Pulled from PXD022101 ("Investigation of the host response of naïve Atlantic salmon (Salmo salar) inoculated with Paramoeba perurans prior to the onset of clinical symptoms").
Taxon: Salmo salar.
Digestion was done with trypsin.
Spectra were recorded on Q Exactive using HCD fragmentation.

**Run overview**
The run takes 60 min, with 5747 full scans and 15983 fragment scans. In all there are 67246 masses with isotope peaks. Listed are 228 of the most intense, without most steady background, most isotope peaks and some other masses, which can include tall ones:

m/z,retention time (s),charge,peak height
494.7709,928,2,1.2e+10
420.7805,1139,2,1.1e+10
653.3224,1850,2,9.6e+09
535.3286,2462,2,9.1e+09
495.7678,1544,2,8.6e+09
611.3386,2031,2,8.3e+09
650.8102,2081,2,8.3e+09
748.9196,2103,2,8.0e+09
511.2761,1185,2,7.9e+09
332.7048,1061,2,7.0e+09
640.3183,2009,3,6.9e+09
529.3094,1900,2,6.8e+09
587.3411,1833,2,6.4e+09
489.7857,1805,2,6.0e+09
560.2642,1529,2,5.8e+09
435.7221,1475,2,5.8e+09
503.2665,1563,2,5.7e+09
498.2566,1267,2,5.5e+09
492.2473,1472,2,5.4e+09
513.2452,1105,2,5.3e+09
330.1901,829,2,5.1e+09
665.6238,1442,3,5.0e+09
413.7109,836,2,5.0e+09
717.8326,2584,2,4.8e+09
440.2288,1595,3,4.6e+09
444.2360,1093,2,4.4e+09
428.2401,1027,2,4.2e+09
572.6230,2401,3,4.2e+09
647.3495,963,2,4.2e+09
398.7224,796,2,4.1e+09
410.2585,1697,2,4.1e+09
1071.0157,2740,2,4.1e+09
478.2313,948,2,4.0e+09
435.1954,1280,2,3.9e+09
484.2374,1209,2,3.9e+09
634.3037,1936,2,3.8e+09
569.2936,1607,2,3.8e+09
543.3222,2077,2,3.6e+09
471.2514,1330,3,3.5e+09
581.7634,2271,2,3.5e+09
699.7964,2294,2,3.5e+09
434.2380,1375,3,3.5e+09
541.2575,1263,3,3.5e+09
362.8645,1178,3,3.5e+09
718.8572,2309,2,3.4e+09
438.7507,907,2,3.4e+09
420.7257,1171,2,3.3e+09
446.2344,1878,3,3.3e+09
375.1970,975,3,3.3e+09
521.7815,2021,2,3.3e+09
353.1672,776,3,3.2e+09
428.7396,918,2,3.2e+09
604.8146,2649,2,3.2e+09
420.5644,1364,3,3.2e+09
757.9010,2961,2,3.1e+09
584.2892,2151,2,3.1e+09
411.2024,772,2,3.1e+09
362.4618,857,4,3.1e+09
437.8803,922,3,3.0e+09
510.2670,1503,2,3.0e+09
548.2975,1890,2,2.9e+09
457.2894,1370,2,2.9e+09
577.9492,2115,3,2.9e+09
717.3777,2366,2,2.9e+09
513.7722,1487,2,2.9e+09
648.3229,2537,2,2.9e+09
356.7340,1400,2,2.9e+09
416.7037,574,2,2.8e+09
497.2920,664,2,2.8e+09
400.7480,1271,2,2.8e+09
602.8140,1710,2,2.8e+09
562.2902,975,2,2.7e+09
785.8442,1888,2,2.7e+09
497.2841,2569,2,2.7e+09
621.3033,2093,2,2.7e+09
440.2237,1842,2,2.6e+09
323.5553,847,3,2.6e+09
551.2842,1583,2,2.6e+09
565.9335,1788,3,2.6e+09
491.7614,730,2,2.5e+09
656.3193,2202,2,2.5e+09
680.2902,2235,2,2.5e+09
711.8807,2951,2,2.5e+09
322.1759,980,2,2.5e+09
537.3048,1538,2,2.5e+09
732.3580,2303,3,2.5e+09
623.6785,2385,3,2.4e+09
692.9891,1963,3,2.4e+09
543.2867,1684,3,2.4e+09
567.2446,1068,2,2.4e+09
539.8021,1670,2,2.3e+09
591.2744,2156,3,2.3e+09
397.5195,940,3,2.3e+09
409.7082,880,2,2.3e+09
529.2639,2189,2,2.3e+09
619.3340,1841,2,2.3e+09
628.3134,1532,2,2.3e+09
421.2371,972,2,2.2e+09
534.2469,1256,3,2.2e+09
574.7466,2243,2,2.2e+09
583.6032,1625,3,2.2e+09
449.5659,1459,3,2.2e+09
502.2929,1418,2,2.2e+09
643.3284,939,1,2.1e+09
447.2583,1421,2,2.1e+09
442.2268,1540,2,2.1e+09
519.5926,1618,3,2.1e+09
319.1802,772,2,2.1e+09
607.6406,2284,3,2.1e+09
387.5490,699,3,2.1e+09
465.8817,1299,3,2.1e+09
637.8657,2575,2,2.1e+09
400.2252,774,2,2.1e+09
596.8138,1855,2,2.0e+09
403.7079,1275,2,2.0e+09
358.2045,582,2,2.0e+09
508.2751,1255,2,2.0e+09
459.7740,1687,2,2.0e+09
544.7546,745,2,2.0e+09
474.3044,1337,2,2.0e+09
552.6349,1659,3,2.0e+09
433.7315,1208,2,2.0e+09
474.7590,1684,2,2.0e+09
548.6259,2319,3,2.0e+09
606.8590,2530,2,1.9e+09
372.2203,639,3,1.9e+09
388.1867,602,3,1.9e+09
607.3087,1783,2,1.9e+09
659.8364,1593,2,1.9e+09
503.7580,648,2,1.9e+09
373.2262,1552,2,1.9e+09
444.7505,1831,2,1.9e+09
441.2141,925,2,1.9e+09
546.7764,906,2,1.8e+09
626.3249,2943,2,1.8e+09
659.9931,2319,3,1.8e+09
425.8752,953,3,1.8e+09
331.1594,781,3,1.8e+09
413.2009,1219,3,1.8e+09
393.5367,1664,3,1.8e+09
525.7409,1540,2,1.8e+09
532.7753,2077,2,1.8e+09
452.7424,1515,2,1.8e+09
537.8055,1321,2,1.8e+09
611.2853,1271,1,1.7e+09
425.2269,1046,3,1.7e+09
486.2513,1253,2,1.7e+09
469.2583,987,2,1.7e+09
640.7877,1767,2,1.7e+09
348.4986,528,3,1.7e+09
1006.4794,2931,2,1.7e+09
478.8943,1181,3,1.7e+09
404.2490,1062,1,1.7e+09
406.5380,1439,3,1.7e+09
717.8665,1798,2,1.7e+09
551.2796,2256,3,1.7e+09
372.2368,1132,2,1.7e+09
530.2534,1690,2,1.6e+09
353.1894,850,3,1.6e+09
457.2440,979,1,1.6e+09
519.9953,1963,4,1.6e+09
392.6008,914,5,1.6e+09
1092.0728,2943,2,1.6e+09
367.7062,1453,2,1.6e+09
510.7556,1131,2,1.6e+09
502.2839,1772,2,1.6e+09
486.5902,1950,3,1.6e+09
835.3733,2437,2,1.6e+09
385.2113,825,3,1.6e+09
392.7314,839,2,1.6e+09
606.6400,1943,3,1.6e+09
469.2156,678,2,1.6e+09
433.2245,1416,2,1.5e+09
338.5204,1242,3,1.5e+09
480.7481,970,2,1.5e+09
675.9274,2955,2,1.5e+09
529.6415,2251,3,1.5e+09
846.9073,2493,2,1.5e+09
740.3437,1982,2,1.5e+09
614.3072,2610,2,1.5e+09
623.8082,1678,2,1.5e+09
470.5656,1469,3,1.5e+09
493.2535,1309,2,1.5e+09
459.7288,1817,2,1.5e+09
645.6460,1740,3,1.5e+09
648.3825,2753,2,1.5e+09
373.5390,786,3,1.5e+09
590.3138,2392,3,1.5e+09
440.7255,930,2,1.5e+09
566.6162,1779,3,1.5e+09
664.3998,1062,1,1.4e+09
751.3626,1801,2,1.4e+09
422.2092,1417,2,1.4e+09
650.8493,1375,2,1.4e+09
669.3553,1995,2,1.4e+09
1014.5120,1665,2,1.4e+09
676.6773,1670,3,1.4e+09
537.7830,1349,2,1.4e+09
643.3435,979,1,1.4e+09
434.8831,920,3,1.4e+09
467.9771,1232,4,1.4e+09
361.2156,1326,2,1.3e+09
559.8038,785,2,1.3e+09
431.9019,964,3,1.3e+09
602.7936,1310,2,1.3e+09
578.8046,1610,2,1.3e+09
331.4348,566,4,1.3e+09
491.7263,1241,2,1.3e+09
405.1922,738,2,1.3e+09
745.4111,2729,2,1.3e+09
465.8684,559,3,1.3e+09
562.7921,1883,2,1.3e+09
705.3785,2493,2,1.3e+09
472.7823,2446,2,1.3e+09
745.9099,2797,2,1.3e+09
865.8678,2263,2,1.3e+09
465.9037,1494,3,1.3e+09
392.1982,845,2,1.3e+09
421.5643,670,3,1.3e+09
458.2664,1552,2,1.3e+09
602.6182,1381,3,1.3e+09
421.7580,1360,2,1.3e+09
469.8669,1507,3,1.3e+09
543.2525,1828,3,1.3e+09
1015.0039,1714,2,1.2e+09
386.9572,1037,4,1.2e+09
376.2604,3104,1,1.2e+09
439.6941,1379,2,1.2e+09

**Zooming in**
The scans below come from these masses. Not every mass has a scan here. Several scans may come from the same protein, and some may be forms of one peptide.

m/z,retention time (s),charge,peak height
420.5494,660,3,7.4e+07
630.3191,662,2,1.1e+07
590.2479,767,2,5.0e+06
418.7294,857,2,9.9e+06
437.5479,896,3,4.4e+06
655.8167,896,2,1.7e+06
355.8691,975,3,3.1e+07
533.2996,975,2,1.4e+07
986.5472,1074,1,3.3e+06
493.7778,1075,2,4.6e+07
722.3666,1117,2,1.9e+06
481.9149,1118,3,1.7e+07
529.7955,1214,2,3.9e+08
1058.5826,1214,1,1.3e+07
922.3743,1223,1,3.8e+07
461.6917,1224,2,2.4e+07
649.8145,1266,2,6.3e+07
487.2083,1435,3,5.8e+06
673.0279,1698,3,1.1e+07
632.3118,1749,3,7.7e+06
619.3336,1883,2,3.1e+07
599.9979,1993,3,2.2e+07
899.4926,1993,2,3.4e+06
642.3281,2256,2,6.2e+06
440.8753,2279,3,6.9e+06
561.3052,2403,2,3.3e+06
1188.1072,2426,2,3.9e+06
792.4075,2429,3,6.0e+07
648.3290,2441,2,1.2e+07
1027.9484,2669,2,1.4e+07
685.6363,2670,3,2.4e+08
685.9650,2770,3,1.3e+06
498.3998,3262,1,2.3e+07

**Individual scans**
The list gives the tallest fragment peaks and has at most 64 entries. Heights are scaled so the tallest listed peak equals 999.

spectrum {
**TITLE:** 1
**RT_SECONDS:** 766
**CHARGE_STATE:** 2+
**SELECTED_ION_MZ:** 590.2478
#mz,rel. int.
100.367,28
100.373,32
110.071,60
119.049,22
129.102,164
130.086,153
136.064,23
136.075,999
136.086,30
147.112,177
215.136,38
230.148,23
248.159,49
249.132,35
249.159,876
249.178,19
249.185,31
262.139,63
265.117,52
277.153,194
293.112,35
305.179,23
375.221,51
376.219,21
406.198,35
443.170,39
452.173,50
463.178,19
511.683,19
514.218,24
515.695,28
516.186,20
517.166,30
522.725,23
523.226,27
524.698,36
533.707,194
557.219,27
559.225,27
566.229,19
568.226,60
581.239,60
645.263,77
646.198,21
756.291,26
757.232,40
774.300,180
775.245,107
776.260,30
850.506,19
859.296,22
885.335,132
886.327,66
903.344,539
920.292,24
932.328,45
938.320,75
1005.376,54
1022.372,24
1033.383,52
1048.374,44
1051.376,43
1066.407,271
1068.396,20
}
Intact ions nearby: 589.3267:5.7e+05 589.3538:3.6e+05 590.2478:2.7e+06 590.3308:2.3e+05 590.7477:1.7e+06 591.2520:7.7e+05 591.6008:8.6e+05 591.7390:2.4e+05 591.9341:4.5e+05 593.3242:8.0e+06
Leading candidate: LYEEC(+57.02)SAGTK plus a sodium ion in place of a proton (+21.982 Da), site not determined [90%]
From: Uncharacterized protein si:ch1073-126c3.2 (si:ch1073-126c3.2, A0A1S3SDM0)
What each peak is:
y1-H2O	129.10
y1-NH3	130.09
imm(Y)	136.08
y1	147.11
y2-H2O	230.15
y2	248.16
a2	249.16
internal-YE-CO	265.12
b2	277.15
internal-YE	293.11
y3	305.18
y4	376.22
b3	406.20
y8-H2O²⁺	443.17
y8²⁺	452.17
y9-H2O²⁺	524.70
y9²⁺	533.71
b4	557.22
precursor-H2O²⁺	581.24
y7-H2O	756.29
y7	774.30
y8-H2O	885.34
y8-NH3	886.33
y8	903.34
b8	932.33
b9	1033.38
y9	1066.41

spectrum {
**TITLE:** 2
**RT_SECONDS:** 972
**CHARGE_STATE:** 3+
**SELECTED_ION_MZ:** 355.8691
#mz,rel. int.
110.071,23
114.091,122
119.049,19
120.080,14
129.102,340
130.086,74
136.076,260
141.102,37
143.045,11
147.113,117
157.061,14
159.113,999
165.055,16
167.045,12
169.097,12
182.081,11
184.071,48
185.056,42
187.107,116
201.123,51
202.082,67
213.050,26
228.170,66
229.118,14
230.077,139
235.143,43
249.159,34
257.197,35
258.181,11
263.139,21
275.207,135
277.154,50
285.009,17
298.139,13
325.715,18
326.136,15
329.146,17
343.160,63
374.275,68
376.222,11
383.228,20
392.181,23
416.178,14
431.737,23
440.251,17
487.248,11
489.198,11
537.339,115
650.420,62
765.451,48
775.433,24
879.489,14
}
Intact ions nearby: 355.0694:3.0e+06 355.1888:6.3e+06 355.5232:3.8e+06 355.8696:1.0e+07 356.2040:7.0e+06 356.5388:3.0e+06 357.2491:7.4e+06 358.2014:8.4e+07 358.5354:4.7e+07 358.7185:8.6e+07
Leading candidate: SVNDLYVKK [99%]
From: Heparin cofactor 2 (LOC106603687, A0A1S3RLE8)
What each peak is:
y1-H2O	129.10
y1-NH3	130.09
imm(Y)	136.08
y1	147.11
a2	159.11
b2-H2O	169.10
b2	187.11
internal-DL-CO	201.12
internal-ND-CO	202.08
internal-VK	228.17
internal-DL	229.12
internal-ND	230.08
internal-YV-CO	235.14
internal-LY-CO	249.16
y2-H2O	257.20
y2-NH3	258.18
internal-YV	263.14
y2	275.21
internal-LY	277.15
y5²⁺	325.72
internal-VND	329.15
internal-NDL	343.16
y3	374.28
internal-LYV	376.22
y6²⁺	383.23
internal-DLY	392.18
b4	416.18
y7-NH3²⁺	431.74
y7²⁺	440.25
y4	537.34
y5	650.42
y6	765.45
y7	879.49

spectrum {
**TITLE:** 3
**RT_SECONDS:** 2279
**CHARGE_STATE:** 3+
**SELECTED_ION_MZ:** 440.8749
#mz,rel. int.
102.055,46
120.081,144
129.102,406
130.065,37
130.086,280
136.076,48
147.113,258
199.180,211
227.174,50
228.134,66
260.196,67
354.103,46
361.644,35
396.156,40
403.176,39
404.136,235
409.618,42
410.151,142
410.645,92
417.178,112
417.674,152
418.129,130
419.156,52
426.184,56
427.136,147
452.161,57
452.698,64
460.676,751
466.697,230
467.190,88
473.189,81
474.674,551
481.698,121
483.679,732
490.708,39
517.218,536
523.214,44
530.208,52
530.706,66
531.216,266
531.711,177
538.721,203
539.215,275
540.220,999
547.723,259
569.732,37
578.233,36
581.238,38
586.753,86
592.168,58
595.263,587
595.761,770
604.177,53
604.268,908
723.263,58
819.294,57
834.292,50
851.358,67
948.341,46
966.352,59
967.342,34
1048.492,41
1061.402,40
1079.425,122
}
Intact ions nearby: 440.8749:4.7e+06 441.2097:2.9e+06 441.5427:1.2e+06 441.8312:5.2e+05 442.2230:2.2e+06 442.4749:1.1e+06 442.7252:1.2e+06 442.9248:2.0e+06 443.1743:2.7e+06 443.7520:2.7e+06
Leading candidate: ILNEFYNELK plus a calcium ion in place of two protons (+37.947 Da), site not determined [90%]
From: Uncharacterized protein si:ch1073-126c3.2 (si:ch1073-126c3.2, A0A1S3SDM0)
What each peak is:
imm(E)	102.06
imm(F)	120.08
y1-H2O	129.10
y1-NH3	130.09
imm(Y)	136.08
y1	147.11
a2	199.18
b2	227.17
y2	260.20
y6-H2O²⁺	417.18
y6-NH3²⁺	417.67
y6²⁺	426.18
y7-H2O²⁺	481.70
y7²⁺	490.71
y4-H2O	523.21
y8-H2O²⁺	538.72
y8-NH3²⁺	539.22
y8²⁺	547.72
internal-FYNE(+37.95)	592.17
y9-H2O²⁺	595.26
y9-NH3²⁺	595.76
y9²⁺	604.27
y6	851.36

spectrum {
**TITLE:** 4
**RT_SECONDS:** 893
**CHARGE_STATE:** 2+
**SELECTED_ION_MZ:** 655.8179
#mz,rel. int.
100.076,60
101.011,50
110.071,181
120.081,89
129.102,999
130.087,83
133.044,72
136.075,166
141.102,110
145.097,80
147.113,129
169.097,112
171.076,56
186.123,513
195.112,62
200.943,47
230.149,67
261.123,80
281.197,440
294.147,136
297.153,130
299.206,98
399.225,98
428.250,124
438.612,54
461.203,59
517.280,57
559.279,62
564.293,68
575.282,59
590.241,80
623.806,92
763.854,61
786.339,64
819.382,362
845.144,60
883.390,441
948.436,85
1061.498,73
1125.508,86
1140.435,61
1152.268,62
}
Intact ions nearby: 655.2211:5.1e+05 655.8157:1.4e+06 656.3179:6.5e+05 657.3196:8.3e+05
Leading candidate: GKLEPYAEEM(+15.99)K [99%]
From: a variant or close relative of Apolipoprotein A-IV-like (LOC106605691, A0A1S3RXT5)
What each peak is:
y1-H2O	129.10
y1-NH3	130.09
imm(Y)	136.08
y1	147.11
b2-NH3	169.10
b2	186.12
y2-CH4SO	230.15
internal-PY	261.12
b3-H2O	281.20
y2	294.15
b3	299.21
b4	428.25
internal-EPYA	461.20
internal-PYAEE	590.24
y6	786.34
y7-CH4SO	819.38
y7	883.39
y8-CH4SO	948.44
y9	1125.51

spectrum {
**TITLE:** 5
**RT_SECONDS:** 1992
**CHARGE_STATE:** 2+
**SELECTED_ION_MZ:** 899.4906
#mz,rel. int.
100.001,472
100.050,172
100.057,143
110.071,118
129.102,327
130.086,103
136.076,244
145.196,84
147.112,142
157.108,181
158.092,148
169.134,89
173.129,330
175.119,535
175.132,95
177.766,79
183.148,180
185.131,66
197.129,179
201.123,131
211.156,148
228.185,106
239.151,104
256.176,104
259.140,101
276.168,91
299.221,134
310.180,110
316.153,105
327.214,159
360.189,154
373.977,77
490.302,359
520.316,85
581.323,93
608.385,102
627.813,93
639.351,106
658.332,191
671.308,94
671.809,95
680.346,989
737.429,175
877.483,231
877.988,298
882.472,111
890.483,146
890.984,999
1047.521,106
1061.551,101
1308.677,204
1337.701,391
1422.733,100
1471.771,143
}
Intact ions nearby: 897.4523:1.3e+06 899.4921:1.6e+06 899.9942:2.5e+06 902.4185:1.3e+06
Leading candidate: RVAPLAENLQSELTTR [90%]
From: a variant or close relative of Apolipoprotein A-IV-like (LOC106605691, A0A1S3RXT5)
What each peak is:
y1-H2O	157.11
y1-NH3	158.09
y1	175.12
a2	228.19
b2-NH3	239.15
b2	256.18
y2-NH3	259.14
y2	276.17
a3	299.22
b3	327.21
y3-NH3	360.19
y4	490.30
b5-NH3	520.32
b11-H2O²⁺	581.32
b6	608.39
b7	737.43
precursor-H2O²⁺	890.48
precursor-NH3²⁺	890.98
y9	1061.55
b12	1308.68
y13	1471.77

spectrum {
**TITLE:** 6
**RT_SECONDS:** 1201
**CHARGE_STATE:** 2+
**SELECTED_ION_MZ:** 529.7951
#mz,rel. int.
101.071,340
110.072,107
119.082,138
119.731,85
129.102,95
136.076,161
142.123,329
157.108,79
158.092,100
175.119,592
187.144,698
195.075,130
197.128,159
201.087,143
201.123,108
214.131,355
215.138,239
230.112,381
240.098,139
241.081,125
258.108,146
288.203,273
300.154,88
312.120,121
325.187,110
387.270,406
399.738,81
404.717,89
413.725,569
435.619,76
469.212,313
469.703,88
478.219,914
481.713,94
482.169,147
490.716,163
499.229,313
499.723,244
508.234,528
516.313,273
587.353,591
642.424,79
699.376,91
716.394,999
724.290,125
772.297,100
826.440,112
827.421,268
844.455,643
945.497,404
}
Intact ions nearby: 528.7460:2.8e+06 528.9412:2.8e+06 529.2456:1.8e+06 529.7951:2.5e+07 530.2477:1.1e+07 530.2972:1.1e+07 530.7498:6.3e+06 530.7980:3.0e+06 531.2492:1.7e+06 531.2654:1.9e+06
Leading candidate: ITQEAEVLR [99%]
From: Apolipoprotein A-IV-like (LOC106605691, A0A1S3RXT5)
What each peak is:
imm(Q)	101.07
y1-H2O	157.11
y1-NH3	158.09
y1	175.12
a2	187.14
b2-H2O	197.13
internal-EA	201.09
b2	215.14
internal-TQ	230.11
internal-QE-H2O	240.10
internal-QE	258.11
y2	288.20
internal-AEV	300.15
b3-H2O	325.19
y3	387.27
y7-H2O²⁺	413.73
y4	516.31
y5	587.35
y6	716.39
y7-H2O	826.44
y7-NH3	827.42
y7	844.46
y8	945.50

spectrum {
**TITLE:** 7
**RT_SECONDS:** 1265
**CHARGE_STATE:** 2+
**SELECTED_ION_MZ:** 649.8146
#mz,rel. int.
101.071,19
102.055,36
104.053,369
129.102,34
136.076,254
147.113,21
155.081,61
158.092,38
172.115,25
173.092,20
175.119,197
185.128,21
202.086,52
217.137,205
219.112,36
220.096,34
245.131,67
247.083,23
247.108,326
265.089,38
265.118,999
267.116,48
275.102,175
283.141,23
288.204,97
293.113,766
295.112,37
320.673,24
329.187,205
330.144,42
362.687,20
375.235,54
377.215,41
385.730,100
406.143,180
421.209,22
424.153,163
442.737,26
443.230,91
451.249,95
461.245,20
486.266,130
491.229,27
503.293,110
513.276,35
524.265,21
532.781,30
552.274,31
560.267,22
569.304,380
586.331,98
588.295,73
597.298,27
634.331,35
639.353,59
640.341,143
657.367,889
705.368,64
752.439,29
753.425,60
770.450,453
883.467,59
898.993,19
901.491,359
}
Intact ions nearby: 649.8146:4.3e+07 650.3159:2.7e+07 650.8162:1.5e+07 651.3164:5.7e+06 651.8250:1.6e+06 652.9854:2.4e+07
Leading candidate: unassigned

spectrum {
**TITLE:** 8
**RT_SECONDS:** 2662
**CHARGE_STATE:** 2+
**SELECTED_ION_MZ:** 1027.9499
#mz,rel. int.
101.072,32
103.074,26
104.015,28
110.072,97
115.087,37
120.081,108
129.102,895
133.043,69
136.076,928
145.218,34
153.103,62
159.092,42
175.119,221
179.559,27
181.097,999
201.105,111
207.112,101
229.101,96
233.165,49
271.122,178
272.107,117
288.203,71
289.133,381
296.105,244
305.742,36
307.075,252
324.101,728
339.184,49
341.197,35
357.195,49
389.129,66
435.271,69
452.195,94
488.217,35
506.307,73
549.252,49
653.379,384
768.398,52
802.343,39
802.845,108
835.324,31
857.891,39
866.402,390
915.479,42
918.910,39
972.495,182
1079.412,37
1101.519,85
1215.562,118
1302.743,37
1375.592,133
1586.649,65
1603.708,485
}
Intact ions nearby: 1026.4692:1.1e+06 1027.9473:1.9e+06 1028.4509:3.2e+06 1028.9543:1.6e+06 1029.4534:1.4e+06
Leading candidate: YC(+57.02)KPMC(+57.02)NEGFDFAFLR [99%]
From: Uncharacterized protein si:ch1073-126c3.2 (si:ch1073-126c3.2, A0A1S3SDM0)
What each peak is:
imm(F)	120.08
imm(C(cam))	133.04
imm(Y)	136.08
y1	175.12
internal-PM-CO	201.11
internal-PM	229.10
y2	288.20
internal-C(+57.02)K	289.13
a2	296.11
b2	324.10
internal-KPM	357.20
internal-PMC(+57.02)	389.13
y3	435.27
b3	452.20
y4	506.31
b4	549.25
y5	653.38
y6	768.40
y13²⁺	802.34
y14-NH3²⁺	857.89
y14²⁺	866.40
y7	915.48
y8	972.50
y9	1101.52
y10	1215.56
y11	1375.59
y13-NH3	1586.65
y13	1603.71

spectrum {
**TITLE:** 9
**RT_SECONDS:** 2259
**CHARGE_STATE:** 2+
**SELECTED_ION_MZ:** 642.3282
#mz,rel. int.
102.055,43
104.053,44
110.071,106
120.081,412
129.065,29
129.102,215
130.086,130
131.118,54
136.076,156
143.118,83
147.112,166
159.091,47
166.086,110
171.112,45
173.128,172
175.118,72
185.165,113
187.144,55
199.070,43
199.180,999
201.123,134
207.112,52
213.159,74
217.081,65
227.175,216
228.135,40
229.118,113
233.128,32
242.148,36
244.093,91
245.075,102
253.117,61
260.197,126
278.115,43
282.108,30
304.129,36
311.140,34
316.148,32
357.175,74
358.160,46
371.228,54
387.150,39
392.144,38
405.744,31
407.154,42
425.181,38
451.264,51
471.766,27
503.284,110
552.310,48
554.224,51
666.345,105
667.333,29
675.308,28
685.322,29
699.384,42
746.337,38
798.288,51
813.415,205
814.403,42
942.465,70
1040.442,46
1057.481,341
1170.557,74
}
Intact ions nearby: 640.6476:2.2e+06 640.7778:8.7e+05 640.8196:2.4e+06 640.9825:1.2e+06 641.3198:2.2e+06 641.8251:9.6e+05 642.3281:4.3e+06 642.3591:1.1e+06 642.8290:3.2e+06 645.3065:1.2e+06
Against scan 3, this peptide measures about 36.96 Da lighter. Shared peaks include that scan's b2, y1 and y2.
Leading candidate: ILN(+0.98)EFYNELK [99%]
From: Uncharacterized protein si:ch1073-126c3.2 (si:ch1073-126c3.2, A0A1S3SDM0)
What each peak is:
imm(E)	102.06
imm(F)	120.08
y1-H2O	129.10
y1-NH3	130.09
imm(Y)	136.08
y1	147.11
a2	199.18
internal-LN(+0.98)-CO	201.12
internal-N(+0.98)E-CO	217.08
b2	227.18
internal-LN(+0.98)	229.12
internal-NE	244.09
internal-N(+0.98)E	245.08
y2	260.20
internal-YN	278.12
internal-FY	311.14
internal-NEL	357.18
internal-LN(+0.98)E	358.16
y3-H2O	371.23
internal-N(+0.98)EF	392.14
internal-YNE	407.15
internal-FYN	425.18
y4	503.28
internal-EFYN	554.22
y5	666.35
y6	813.42
y8	1057.48
y9	1170.56

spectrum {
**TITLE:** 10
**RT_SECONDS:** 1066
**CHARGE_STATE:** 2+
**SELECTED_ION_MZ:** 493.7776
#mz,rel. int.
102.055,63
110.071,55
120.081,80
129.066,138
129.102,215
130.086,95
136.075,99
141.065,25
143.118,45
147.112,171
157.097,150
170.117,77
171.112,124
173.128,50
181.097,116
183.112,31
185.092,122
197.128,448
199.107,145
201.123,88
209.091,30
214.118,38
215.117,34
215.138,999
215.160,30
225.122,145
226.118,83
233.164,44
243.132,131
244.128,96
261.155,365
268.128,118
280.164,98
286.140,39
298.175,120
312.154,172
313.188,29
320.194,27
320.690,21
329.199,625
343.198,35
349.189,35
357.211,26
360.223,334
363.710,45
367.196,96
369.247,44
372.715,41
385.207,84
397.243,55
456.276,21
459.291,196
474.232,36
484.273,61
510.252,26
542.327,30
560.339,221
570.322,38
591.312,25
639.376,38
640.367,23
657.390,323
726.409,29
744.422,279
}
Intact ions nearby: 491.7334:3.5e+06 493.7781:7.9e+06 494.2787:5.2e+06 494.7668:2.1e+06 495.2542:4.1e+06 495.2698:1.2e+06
Leading candidate: EISPTVVNK [99%]
From: Heparin cofactor 2 (LOC106603687, A0A1S3RLE8)
What each peak is:
a1	102.06
y1-H2O	129.10
y1-NH3	130.09
y1	147.11
internal-SP-CO	157.10
internal-PT-CO	171.11
internal-IS-CO	173.13
internal-PT-H2O	181.10
internal-IS-H2O	183.11
internal-SP	185.09
internal-PT	199.11
internal-IS	201.12
internal-VN	214.12
a2	215.14
b2-H2O	225.12
b2	243.13
y2-NH3	244.13
y2	261.16
internal-SPT-H2O	268.13
internal-ISP-H2O	280.16
internal-SPT	286.14
internal-ISP	298.18
b3-H2O	312.15
internal-VVN	313.19
y6-H2O²⁺	320.19
y6-NH3²⁺	320.69
y6²⁺	329.20
y3-NH3	343.20
y3	360.22
y7-H2O²⁺	363.71
y7²⁺	372.72
internal-SPTV	385.21
internal-PTVV	397.24
y4	459.29
b5-H2O	510.25
y5-H2O	542.33
y5	560.34
y6-H2O	639.38
y6-NH3	640.37
y6	657.39
y7	744.42

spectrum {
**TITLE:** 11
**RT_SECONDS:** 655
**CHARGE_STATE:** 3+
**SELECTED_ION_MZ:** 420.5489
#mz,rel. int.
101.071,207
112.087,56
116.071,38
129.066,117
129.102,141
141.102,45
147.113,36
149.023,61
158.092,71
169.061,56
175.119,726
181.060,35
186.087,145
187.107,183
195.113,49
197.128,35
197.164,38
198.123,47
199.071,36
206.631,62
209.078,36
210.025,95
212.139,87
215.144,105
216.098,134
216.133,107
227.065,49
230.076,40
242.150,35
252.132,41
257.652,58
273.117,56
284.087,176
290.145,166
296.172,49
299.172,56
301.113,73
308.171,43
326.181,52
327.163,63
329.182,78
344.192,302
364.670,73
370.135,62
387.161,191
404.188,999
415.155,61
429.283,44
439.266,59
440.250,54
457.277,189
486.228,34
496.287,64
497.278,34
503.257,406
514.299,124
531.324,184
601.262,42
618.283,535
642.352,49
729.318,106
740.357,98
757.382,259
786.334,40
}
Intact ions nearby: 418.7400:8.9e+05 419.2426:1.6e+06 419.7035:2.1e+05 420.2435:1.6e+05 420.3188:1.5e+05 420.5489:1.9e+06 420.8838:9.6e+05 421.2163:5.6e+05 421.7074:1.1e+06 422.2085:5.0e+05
Leading candidate: KSQLGQDVNDR [99%]
From: Apolipoprotein A-IV-like (LOC106605691, A0A1S3RXT5)
What each peak is:
imm(Q)	101.07
imm(R-NH3)	112.09
y1-NH3	158.09
y1	175.12
internal-GQ	186.09
b2-H2O	198.12
internal-SQ	216.10
b2	216.13
internal-ND	230.08
internal-QL	242.15
y4²⁺	252.13
b5²⁺	257.65
y2-NH3	273.12
y2	290.15
internal-QLG	299.17
internal-GQD	301.11
b3-H2O	326.18
b3-NH3	327.16
internal-SQL	329.18
b3	344.19
y6-H2O²⁺	364.67
y3-NH3	387.16
y3	404.19
a4	429.28
b4-H2O	439.27
b4-NH3	440.25
b4	457.28
y4-NH3	486.23
b5-H2O	496.29
y4	503.26
b5	514.30
y5-NH3	601.26
y5	618.28
b6	642.35
y6-NH3	729.32
b7-NH3	740.36
b7	757.38
y7-NH3	786.33

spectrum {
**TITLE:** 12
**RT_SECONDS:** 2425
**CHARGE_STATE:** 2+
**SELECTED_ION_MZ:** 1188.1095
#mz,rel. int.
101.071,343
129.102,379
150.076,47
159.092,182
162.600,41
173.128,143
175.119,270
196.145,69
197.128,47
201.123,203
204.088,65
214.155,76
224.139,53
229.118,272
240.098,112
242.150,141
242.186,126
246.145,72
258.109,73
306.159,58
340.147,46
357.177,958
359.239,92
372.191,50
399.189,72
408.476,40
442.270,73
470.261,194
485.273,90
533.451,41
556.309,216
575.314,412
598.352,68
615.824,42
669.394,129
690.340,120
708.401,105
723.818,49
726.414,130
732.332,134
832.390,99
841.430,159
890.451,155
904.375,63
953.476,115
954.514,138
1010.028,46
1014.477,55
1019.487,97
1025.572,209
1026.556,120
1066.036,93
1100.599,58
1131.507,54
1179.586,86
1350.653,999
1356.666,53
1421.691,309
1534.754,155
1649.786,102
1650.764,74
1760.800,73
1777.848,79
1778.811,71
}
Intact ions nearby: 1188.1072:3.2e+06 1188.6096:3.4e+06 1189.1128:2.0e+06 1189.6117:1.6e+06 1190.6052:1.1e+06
Leading candidate: VEQLKQDLAPYAESLDSEALR [99%]
From: Apolipoprotein A-IV-like (LOC106605691, A0A1S3RXT5)
What each peak is:
imm(Q)	101.07
y1	175.12
a2	201.12
internal-QL-CO	214.16
b2	229.12
internal-EQ-H2O	240.10
internal-QL	242.15
internal-LK	242.19
internal-EQ	258.11
b3-NH3	340.15
b3	357.18
y3	359.24
b4	470.26
internal-LKQD	485.27
y5	575.31
b5	598.35
y6	690.34
b6-H2O	708.40
b6	726.41
b7	841.43
y8	890.45
y17²⁺	953.48
b8	954.51
y18²⁺	1010.03
y9	1019.49
b9	1025.57
precursor-NH3²⁺	1179.59
y12	1350.65
y13	1421.69
y14	1534.75
y15	1649.79
y16-NH3	1760.80
y16	1777.85

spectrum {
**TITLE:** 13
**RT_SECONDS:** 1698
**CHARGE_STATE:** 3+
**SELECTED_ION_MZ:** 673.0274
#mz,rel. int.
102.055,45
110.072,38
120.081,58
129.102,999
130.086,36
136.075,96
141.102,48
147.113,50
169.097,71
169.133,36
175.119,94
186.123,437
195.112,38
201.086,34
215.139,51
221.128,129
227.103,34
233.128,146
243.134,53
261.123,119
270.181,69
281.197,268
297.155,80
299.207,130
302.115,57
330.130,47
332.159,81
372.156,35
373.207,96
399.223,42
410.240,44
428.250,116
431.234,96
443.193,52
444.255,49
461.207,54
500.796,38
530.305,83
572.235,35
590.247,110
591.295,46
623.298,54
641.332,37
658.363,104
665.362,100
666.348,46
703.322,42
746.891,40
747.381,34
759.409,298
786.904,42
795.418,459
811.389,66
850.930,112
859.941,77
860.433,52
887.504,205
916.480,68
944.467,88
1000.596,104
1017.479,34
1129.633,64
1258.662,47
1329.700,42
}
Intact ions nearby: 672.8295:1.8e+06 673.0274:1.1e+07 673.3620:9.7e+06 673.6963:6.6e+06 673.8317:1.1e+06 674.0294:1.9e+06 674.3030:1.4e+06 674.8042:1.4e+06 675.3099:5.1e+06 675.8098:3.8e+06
Leading candidate: GKLEPYAEEIKTQVQQR [99%]
From: Apolipoprotein A-IV-like (LOC106605691, A0A1S3RXT5)
What each peak is:
imm(E)	102.06
imm(Y)	136.08
b3-H2O²⁺	141.10
b2-NH3	169.10
y1	175.12
b2	186.12
internal-AE	201.09
internal-LE-CO	215.14
internal-EP	227.10
internal-PY-CO	233.13
internal-LE	243.13
internal-PY	261.12
b3-H2O	281.20
b3	299.21
internal-AEE	330.13
internal-PYA	332.16
b4-H2O	410.24
b4	428.25
y3	431.23
y7²⁺	444.26
y8²⁺	500.80
y4	530.31
internal-PYAEE	590.25
y5-NH3	641.33
y5	658.36
y11²⁺	665.36
y12²⁺	746.89
b7	759.41
y13-NH3²⁺	786.90
y13²⁺	795.42
y14-H2O²⁺	850.93
y14²⁺	859.94
y7	887.50
y15²⁺	916.48
y8	1000.60
b9	1017.48
y9	1129.63
b11	1258.66
y11	1329.70

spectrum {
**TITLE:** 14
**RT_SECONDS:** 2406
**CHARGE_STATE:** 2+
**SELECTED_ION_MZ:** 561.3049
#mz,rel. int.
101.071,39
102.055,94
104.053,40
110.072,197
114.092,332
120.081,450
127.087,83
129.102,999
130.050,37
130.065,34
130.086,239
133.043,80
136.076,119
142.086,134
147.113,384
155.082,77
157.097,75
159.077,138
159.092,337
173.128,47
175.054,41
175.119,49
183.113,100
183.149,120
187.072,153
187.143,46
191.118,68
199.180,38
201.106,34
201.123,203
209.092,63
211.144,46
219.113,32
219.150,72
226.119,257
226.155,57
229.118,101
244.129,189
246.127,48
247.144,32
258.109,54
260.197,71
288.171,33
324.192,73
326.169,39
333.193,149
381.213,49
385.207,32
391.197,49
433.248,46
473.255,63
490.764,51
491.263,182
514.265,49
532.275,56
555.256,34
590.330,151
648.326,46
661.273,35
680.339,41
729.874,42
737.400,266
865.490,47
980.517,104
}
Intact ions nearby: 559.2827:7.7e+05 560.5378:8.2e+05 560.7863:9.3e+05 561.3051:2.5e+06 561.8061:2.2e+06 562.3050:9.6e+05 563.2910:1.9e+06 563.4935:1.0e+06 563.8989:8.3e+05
Leading candidate: (+42.01)-VDKFVGTWK [99%]
From: Fatty acid-binding protein, heart (FABPH, B5X7J2)
What each peak is:
a1	114.09
imm(F)	120.08
y1-H2O	129.10
y1-NH3	130.09
b1	142.09
y1	147.11
internal-VG	157.10
internal-GT	159.08
imm(W)	159.09
internal-FV-CO	219.15
a2	229.12
internal-DK	244.13
internal-FV	247.14
y2	333.19
b3	385.21
internal-DKF	391.20
y7²⁺	433.25
y4-H2O	473.26
y8²⁺	490.76
y4	491.26
b4-H2O	514.27
b4	532.28
y5	590.33
y6	737.40
y7	865.49
y8	980.52

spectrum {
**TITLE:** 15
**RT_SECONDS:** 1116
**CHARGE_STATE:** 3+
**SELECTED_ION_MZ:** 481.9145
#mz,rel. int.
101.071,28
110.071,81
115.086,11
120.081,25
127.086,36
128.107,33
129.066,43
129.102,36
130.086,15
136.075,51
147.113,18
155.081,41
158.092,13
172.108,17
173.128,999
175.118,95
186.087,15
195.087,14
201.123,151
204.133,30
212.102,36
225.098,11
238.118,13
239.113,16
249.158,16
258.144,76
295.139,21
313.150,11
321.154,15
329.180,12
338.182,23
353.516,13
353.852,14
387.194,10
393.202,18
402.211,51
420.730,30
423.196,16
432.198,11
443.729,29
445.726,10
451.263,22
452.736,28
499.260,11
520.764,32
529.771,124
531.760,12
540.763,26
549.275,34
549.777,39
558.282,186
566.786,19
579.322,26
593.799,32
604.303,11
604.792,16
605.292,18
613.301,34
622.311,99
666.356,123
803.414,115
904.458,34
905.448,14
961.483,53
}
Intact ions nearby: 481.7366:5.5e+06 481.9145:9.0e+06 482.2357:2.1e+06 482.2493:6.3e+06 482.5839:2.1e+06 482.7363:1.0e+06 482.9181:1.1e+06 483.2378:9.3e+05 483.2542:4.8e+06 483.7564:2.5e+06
Leading candidate: SLGAGPGTHSQLYR [99%]
From: Heparin cofactor 2 (LOC106603687, A0A1S3RLE8)
What each peak is:
imm(Q)	101.07
imm(H)	110.07
internal-GP-CO	127.09
internal-GA	129.07
imm(Y)	136.08
internal-GP	155.08
y1-NH3	158.09
a2	173.13
y1	175.12
internal-GAG	186.09
b2	201.12
internal-GPG	212.10
internal-HS	225.10
internal-TH	239.11
b3	258.14
internal-GPGT	313.15
y2-NH3	321.15
b4	329.18
y2	338.18
y6-H2O²⁺	393.20
y6²⁺	402.21
y7-H2O²⁺	443.73
y3	451.26
y7²⁺	452.74
y9-H2O²⁺	520.76
y9²⁺	529.77
y10-H2O²⁺	549.28
y10-H2O²⁺ 13C	549.78
y10²⁺	558.28
y4	579.32
y11²⁺	593.80
y12-H2O²⁺	613.30
y12²⁺	622.31
y5	666.36
y6	803.41
y7	904.46
y8	961.48

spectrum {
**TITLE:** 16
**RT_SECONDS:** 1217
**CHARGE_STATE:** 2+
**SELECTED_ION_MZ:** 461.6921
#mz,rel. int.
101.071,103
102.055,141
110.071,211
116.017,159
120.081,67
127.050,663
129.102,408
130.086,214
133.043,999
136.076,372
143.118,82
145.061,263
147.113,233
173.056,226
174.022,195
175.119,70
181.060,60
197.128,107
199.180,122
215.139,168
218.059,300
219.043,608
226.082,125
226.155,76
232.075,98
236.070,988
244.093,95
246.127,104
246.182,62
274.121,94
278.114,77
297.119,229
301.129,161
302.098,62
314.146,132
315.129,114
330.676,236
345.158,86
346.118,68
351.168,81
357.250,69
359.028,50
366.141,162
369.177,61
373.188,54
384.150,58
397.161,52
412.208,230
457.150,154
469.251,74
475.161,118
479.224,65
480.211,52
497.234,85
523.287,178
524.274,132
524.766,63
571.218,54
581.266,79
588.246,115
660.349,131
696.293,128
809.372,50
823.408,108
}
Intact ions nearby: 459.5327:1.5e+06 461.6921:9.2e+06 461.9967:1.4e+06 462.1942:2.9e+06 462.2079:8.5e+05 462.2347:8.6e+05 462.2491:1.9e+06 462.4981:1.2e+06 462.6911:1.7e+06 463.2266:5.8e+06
Leading candidate: ENAC(+57.02)LVC(+57.02)G [99%]
From: Uncharacterized protein si:ch1073-126c3.2 (si:ch1073-126c3.2, A0A1S3SDM0)
What each peak is:
a1	102.06
imm(C(cam))	133.04
y2-H2O	218.06
b2-H2O	226.08
y2	236.07
b2	244.09
b3-H2O	297.12
b3	315.13
b4-H2O	457.15
b4	475.16
b5-NH3	571.22
b5	588.25

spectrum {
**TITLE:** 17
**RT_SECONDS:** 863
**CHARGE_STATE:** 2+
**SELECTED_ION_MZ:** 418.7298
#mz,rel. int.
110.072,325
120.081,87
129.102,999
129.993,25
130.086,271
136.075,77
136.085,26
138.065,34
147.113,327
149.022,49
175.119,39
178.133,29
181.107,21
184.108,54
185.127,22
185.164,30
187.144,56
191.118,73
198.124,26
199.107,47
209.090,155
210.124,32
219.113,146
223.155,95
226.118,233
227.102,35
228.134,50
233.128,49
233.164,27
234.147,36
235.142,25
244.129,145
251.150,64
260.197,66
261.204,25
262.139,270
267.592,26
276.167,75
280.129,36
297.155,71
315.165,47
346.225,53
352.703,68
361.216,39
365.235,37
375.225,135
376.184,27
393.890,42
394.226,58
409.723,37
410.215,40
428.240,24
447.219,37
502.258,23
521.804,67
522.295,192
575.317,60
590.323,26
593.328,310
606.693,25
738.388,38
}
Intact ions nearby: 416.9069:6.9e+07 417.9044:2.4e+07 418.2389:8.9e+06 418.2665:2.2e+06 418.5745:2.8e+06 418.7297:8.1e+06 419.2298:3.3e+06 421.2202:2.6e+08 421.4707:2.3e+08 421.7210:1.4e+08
Leading candidate: DKAFLDK [99%]
From: Heparin cofactor 2 (LOC106603687, A0A1S3RLE8)
What each peak is:
imm(F)	120.08
y1-H2O	129.10
y1-NH3	130.09
y1	147.11
internal-AF-CO	191.12
internal-AF	219.11
b2-H2O	226.12
b2-NH3	227.10
b2	244.13
y2	262.14
b3-H2O	297.16
b3	315.17
y6-NH3²⁺	352.70
y6²⁺	361.22
y3	375.23
internal-FLD	376.18
precursor-H2O²⁺	409.72
precursor-NH3²⁺	410.22
y4	522.30
b5	575.32
y5	593.33

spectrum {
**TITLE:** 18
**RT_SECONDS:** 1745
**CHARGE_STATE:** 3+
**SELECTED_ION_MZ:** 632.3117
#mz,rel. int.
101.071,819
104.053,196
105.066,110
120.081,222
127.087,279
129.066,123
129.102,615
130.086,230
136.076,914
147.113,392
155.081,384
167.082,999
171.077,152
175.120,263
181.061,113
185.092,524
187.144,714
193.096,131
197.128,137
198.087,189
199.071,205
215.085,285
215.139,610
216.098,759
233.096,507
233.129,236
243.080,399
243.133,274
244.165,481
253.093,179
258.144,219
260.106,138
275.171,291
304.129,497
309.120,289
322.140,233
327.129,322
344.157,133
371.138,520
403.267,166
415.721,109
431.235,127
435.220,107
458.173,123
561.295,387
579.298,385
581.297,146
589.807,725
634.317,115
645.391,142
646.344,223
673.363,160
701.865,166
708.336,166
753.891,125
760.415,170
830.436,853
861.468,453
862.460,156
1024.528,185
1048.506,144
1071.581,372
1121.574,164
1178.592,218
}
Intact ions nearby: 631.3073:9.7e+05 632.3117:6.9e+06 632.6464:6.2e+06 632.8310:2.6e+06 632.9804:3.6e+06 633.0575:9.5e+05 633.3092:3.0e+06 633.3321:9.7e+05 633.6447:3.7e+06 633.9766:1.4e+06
Leading candidate: EMQSQLGPYTDELKQK [99%]
From: Apolipoprotein A-IV-like (LOC106605691, A0A1S3RXT5)
What each peak is:
imm(Q)	101.07
imm(M)	104.05
y1-H2O	129.10
y1-NH3	130.09
imm(Y)	136.08
y1	147.11
a2	233.10
b2-H2O	243.08
y2-NH3	258.14
y2	275.17
internal-QSQ	344.16
b3-H2O	371.14
y3	403.27
y7²⁺	431.24
b4-H2O	458.17
y9²⁺	561.30
y10-NH3²⁺	581.30
y10²⁺	589.81
y5	645.39
y11²⁺	646.34
y12-NH3²⁺	701.87
y13²⁺	753.89
y6	760.42
y7	861.47
y8	1024.53
y9	1121.57
y10	1178.59

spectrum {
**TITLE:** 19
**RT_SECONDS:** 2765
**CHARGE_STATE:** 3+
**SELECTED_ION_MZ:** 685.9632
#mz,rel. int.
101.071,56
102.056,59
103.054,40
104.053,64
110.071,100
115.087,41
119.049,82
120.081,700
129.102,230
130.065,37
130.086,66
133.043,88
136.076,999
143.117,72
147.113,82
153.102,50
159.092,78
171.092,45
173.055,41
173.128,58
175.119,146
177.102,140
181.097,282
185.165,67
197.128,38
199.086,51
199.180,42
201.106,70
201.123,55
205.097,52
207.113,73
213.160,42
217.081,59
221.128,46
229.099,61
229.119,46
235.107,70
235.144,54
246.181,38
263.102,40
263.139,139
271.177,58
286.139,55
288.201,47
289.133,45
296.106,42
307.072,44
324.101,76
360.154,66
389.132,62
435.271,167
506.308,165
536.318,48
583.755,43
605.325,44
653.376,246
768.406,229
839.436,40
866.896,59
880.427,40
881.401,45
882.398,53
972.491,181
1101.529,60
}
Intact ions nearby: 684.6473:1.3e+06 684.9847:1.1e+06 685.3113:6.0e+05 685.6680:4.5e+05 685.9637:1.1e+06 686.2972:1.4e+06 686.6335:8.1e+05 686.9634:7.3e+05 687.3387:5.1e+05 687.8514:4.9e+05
Against scan 8, this peptide measures about 0.98 Da heavier. The peaks in common include scan 8's y1, y2, y3, y4, y5, y6, y8 and y9. Shifted by that mass, divided by the ion's charge: that scan's y14²⁺ to 866.90.
Leading candidate: YC(+57.02)KPMC(+57.02)N(+0.98)EGFDFAFLR [90%]
From: Uncharacterized protein si:ch1073-126c3.2 (si:ch1073-126c3.2, A0A1S3SDM0)
What each peak is:
imm(E)	102.06
imm(M)	104.05
imm(F)	120.08
imm(C(cam))	133.04
imm(Y)	136.08
y1	175.12
internal-GF-CO	177.10
internal-PM-CO	201.11
internal-GF	205.10
internal-PM	229.10
internal-FD-CO	235.11
internal-FD	263.10
y2-NH3	271.18
y2	288.20
internal-C(+57.02)K	289.13
a2	296.11
b2	324.10
internal-PMC(+57.02)	389.13
y3	435.27
y4	506.31
y5	653.38
y6	768.41
y14²⁺	866.90
y8	972.49
y9	1101.53

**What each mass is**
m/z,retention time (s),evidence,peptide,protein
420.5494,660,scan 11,KSQLGQDVNDR,Apolipoprotein A-IV-like (A0A1S3RXT5)
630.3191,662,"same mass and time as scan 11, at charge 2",KSQLGQDVNDR,Apolipoprotein A-IV-like (A0A1S3RXT5)
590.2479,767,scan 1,LYEEC(+57.02)SAGTK with a sodium ion in place of a proton (+21.982 Da) (unlocalised),Uncharacterized protein si:ch1073-126c3.2 (A0A1S3SDM0)
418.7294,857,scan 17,DKAFLDK,Heparin cofactor 2 (A0A1S3RLE8)
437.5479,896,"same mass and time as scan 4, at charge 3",GKLEPYAEEM(+15.99)K,a variant or close relative of Apolipoprotein A-IV-like (A0A1S3RXT5)
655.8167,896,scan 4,GKLEPYAEEM(+15.99)K,a variant or close relative of Apolipoprotein A-IV-like (A0A1S3RXT5)
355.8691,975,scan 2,SVNDLYVKK,Heparin cofactor 2 (A0A1S3RLE8)
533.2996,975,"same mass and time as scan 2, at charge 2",SVNDLYVKK,Heparin cofactor 2 (A0A1S3RLE8)
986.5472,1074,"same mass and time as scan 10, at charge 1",EISPTVVNK,Heparin cofactor 2 (A0A1S3RLE8)
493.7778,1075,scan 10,EISPTVVNK,Heparin cofactor 2 (A0A1S3RLE8)
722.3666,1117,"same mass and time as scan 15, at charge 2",SLGAGPGTHSQLYR,Heparin cofactor 2 (A0A1S3RLE8)
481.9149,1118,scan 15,SLGAGPGTHSQLYR,Heparin cofactor 2 (A0A1S3RLE8)
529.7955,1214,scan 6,ITQEAEVLR,Apolipoprotein A-IV-like (A0A1S3RXT5)
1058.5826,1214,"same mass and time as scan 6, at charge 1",ITQEAEVLR,Apolipoprotein A-IV-like (A0A1S3RXT5)
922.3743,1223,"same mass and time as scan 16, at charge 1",ENAC(+57.02)LVC(+57.02)G,Uncharacterized protein si:ch1073-126c3.2 (A0A1S3SDM0)
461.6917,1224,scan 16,ENAC(+57.02)LVC(+57.02)G,Uncharacterized protein si:ch1073-126c3.2 (A0A1S3SDM0)
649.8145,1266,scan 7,unassigned,-
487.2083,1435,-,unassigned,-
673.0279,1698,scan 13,GKLEPYAEEIKTQVQQR,Apolipoprotein A-IV-like (A0A1S3RXT5)
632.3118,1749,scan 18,EMQSQLGPYTDELKQK,Apolipoprotein A-IV-like (A0A1S3RXT5)
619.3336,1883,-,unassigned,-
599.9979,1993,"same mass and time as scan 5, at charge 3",RVAPLAENLQSELTTR,a variant or close relative of Apolipoprotein A-IV-like (A0A1S3RXT5)
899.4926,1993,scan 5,RVAPLAENLQSELTTR,a variant or close relative of Apolipoprotein A-IV-like (A0A1S3RXT5)
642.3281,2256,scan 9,ILN(+0.98)EFYNELK,Uncharacterized protein si:ch1073-126c3.2 (A0A1S3SDM0)
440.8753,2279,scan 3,"ILNEFYNELK, carrying a calcium ion in place of two protons (+37.947 Da) at an undetermined site",Uncharacterized protein si:ch1073-126c3.2 (A0A1S3SDM0)
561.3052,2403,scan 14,(+42.01)-VDKFVGTWK,FABPH
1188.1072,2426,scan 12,VEQLKQDLAPYAESLDSEALR,Apolipoprotein A-IV-like (A0A1S3RXT5)
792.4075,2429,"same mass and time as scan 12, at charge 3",VEQLKQDLAPYAESLDSEALR,Apolipoprotein A-IV-like (A0A1S3RXT5)
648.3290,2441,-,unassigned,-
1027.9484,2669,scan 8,YC(+57.02)KPMC(+57.02)NEGFDFAFLR,Uncharacterized protein si:ch1073-126c3.2 (A0A1S3SDM0)
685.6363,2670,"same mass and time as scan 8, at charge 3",YC(+57.02)KPMC(+57.02)NEGFDFAFLR,Uncharacterized protein si:ch1073-126c3.2 (A0A1S3SDM0)
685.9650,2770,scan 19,YC(+57.02)KPMC(+57.02)N(+0.98)EGFDFAFLR,Uncharacterized protein si:ch1073-126c3.2 (A0A1S3SDM0)
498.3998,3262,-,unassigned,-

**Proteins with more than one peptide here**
- Scans 1, 3, 8, 9, 16 and 19: 4 peptides of Uncharacterized protein si:ch1073-126c3.2 (si:ch1073-126c3.2, A0A1S3SDM0). These scans cover residues 119-134, 138-147, 197-206 and 213-220 of its 220 residues.
- Scans 2, 10, 15 and 17: 4 peptides of Heparin cofactor 2 (LOC106603687, A0A1S3RLE8). These scans cover residues 180-193, 234-242, 269-275 and 386-394 of its 513 residues.
- Scans 4, 5, 6, 11, 12, 13 and 18: 7 peptides of Apolipoprotein A-IV-like (LOC106605691, A0A1S3RXT5) or of its close relatives.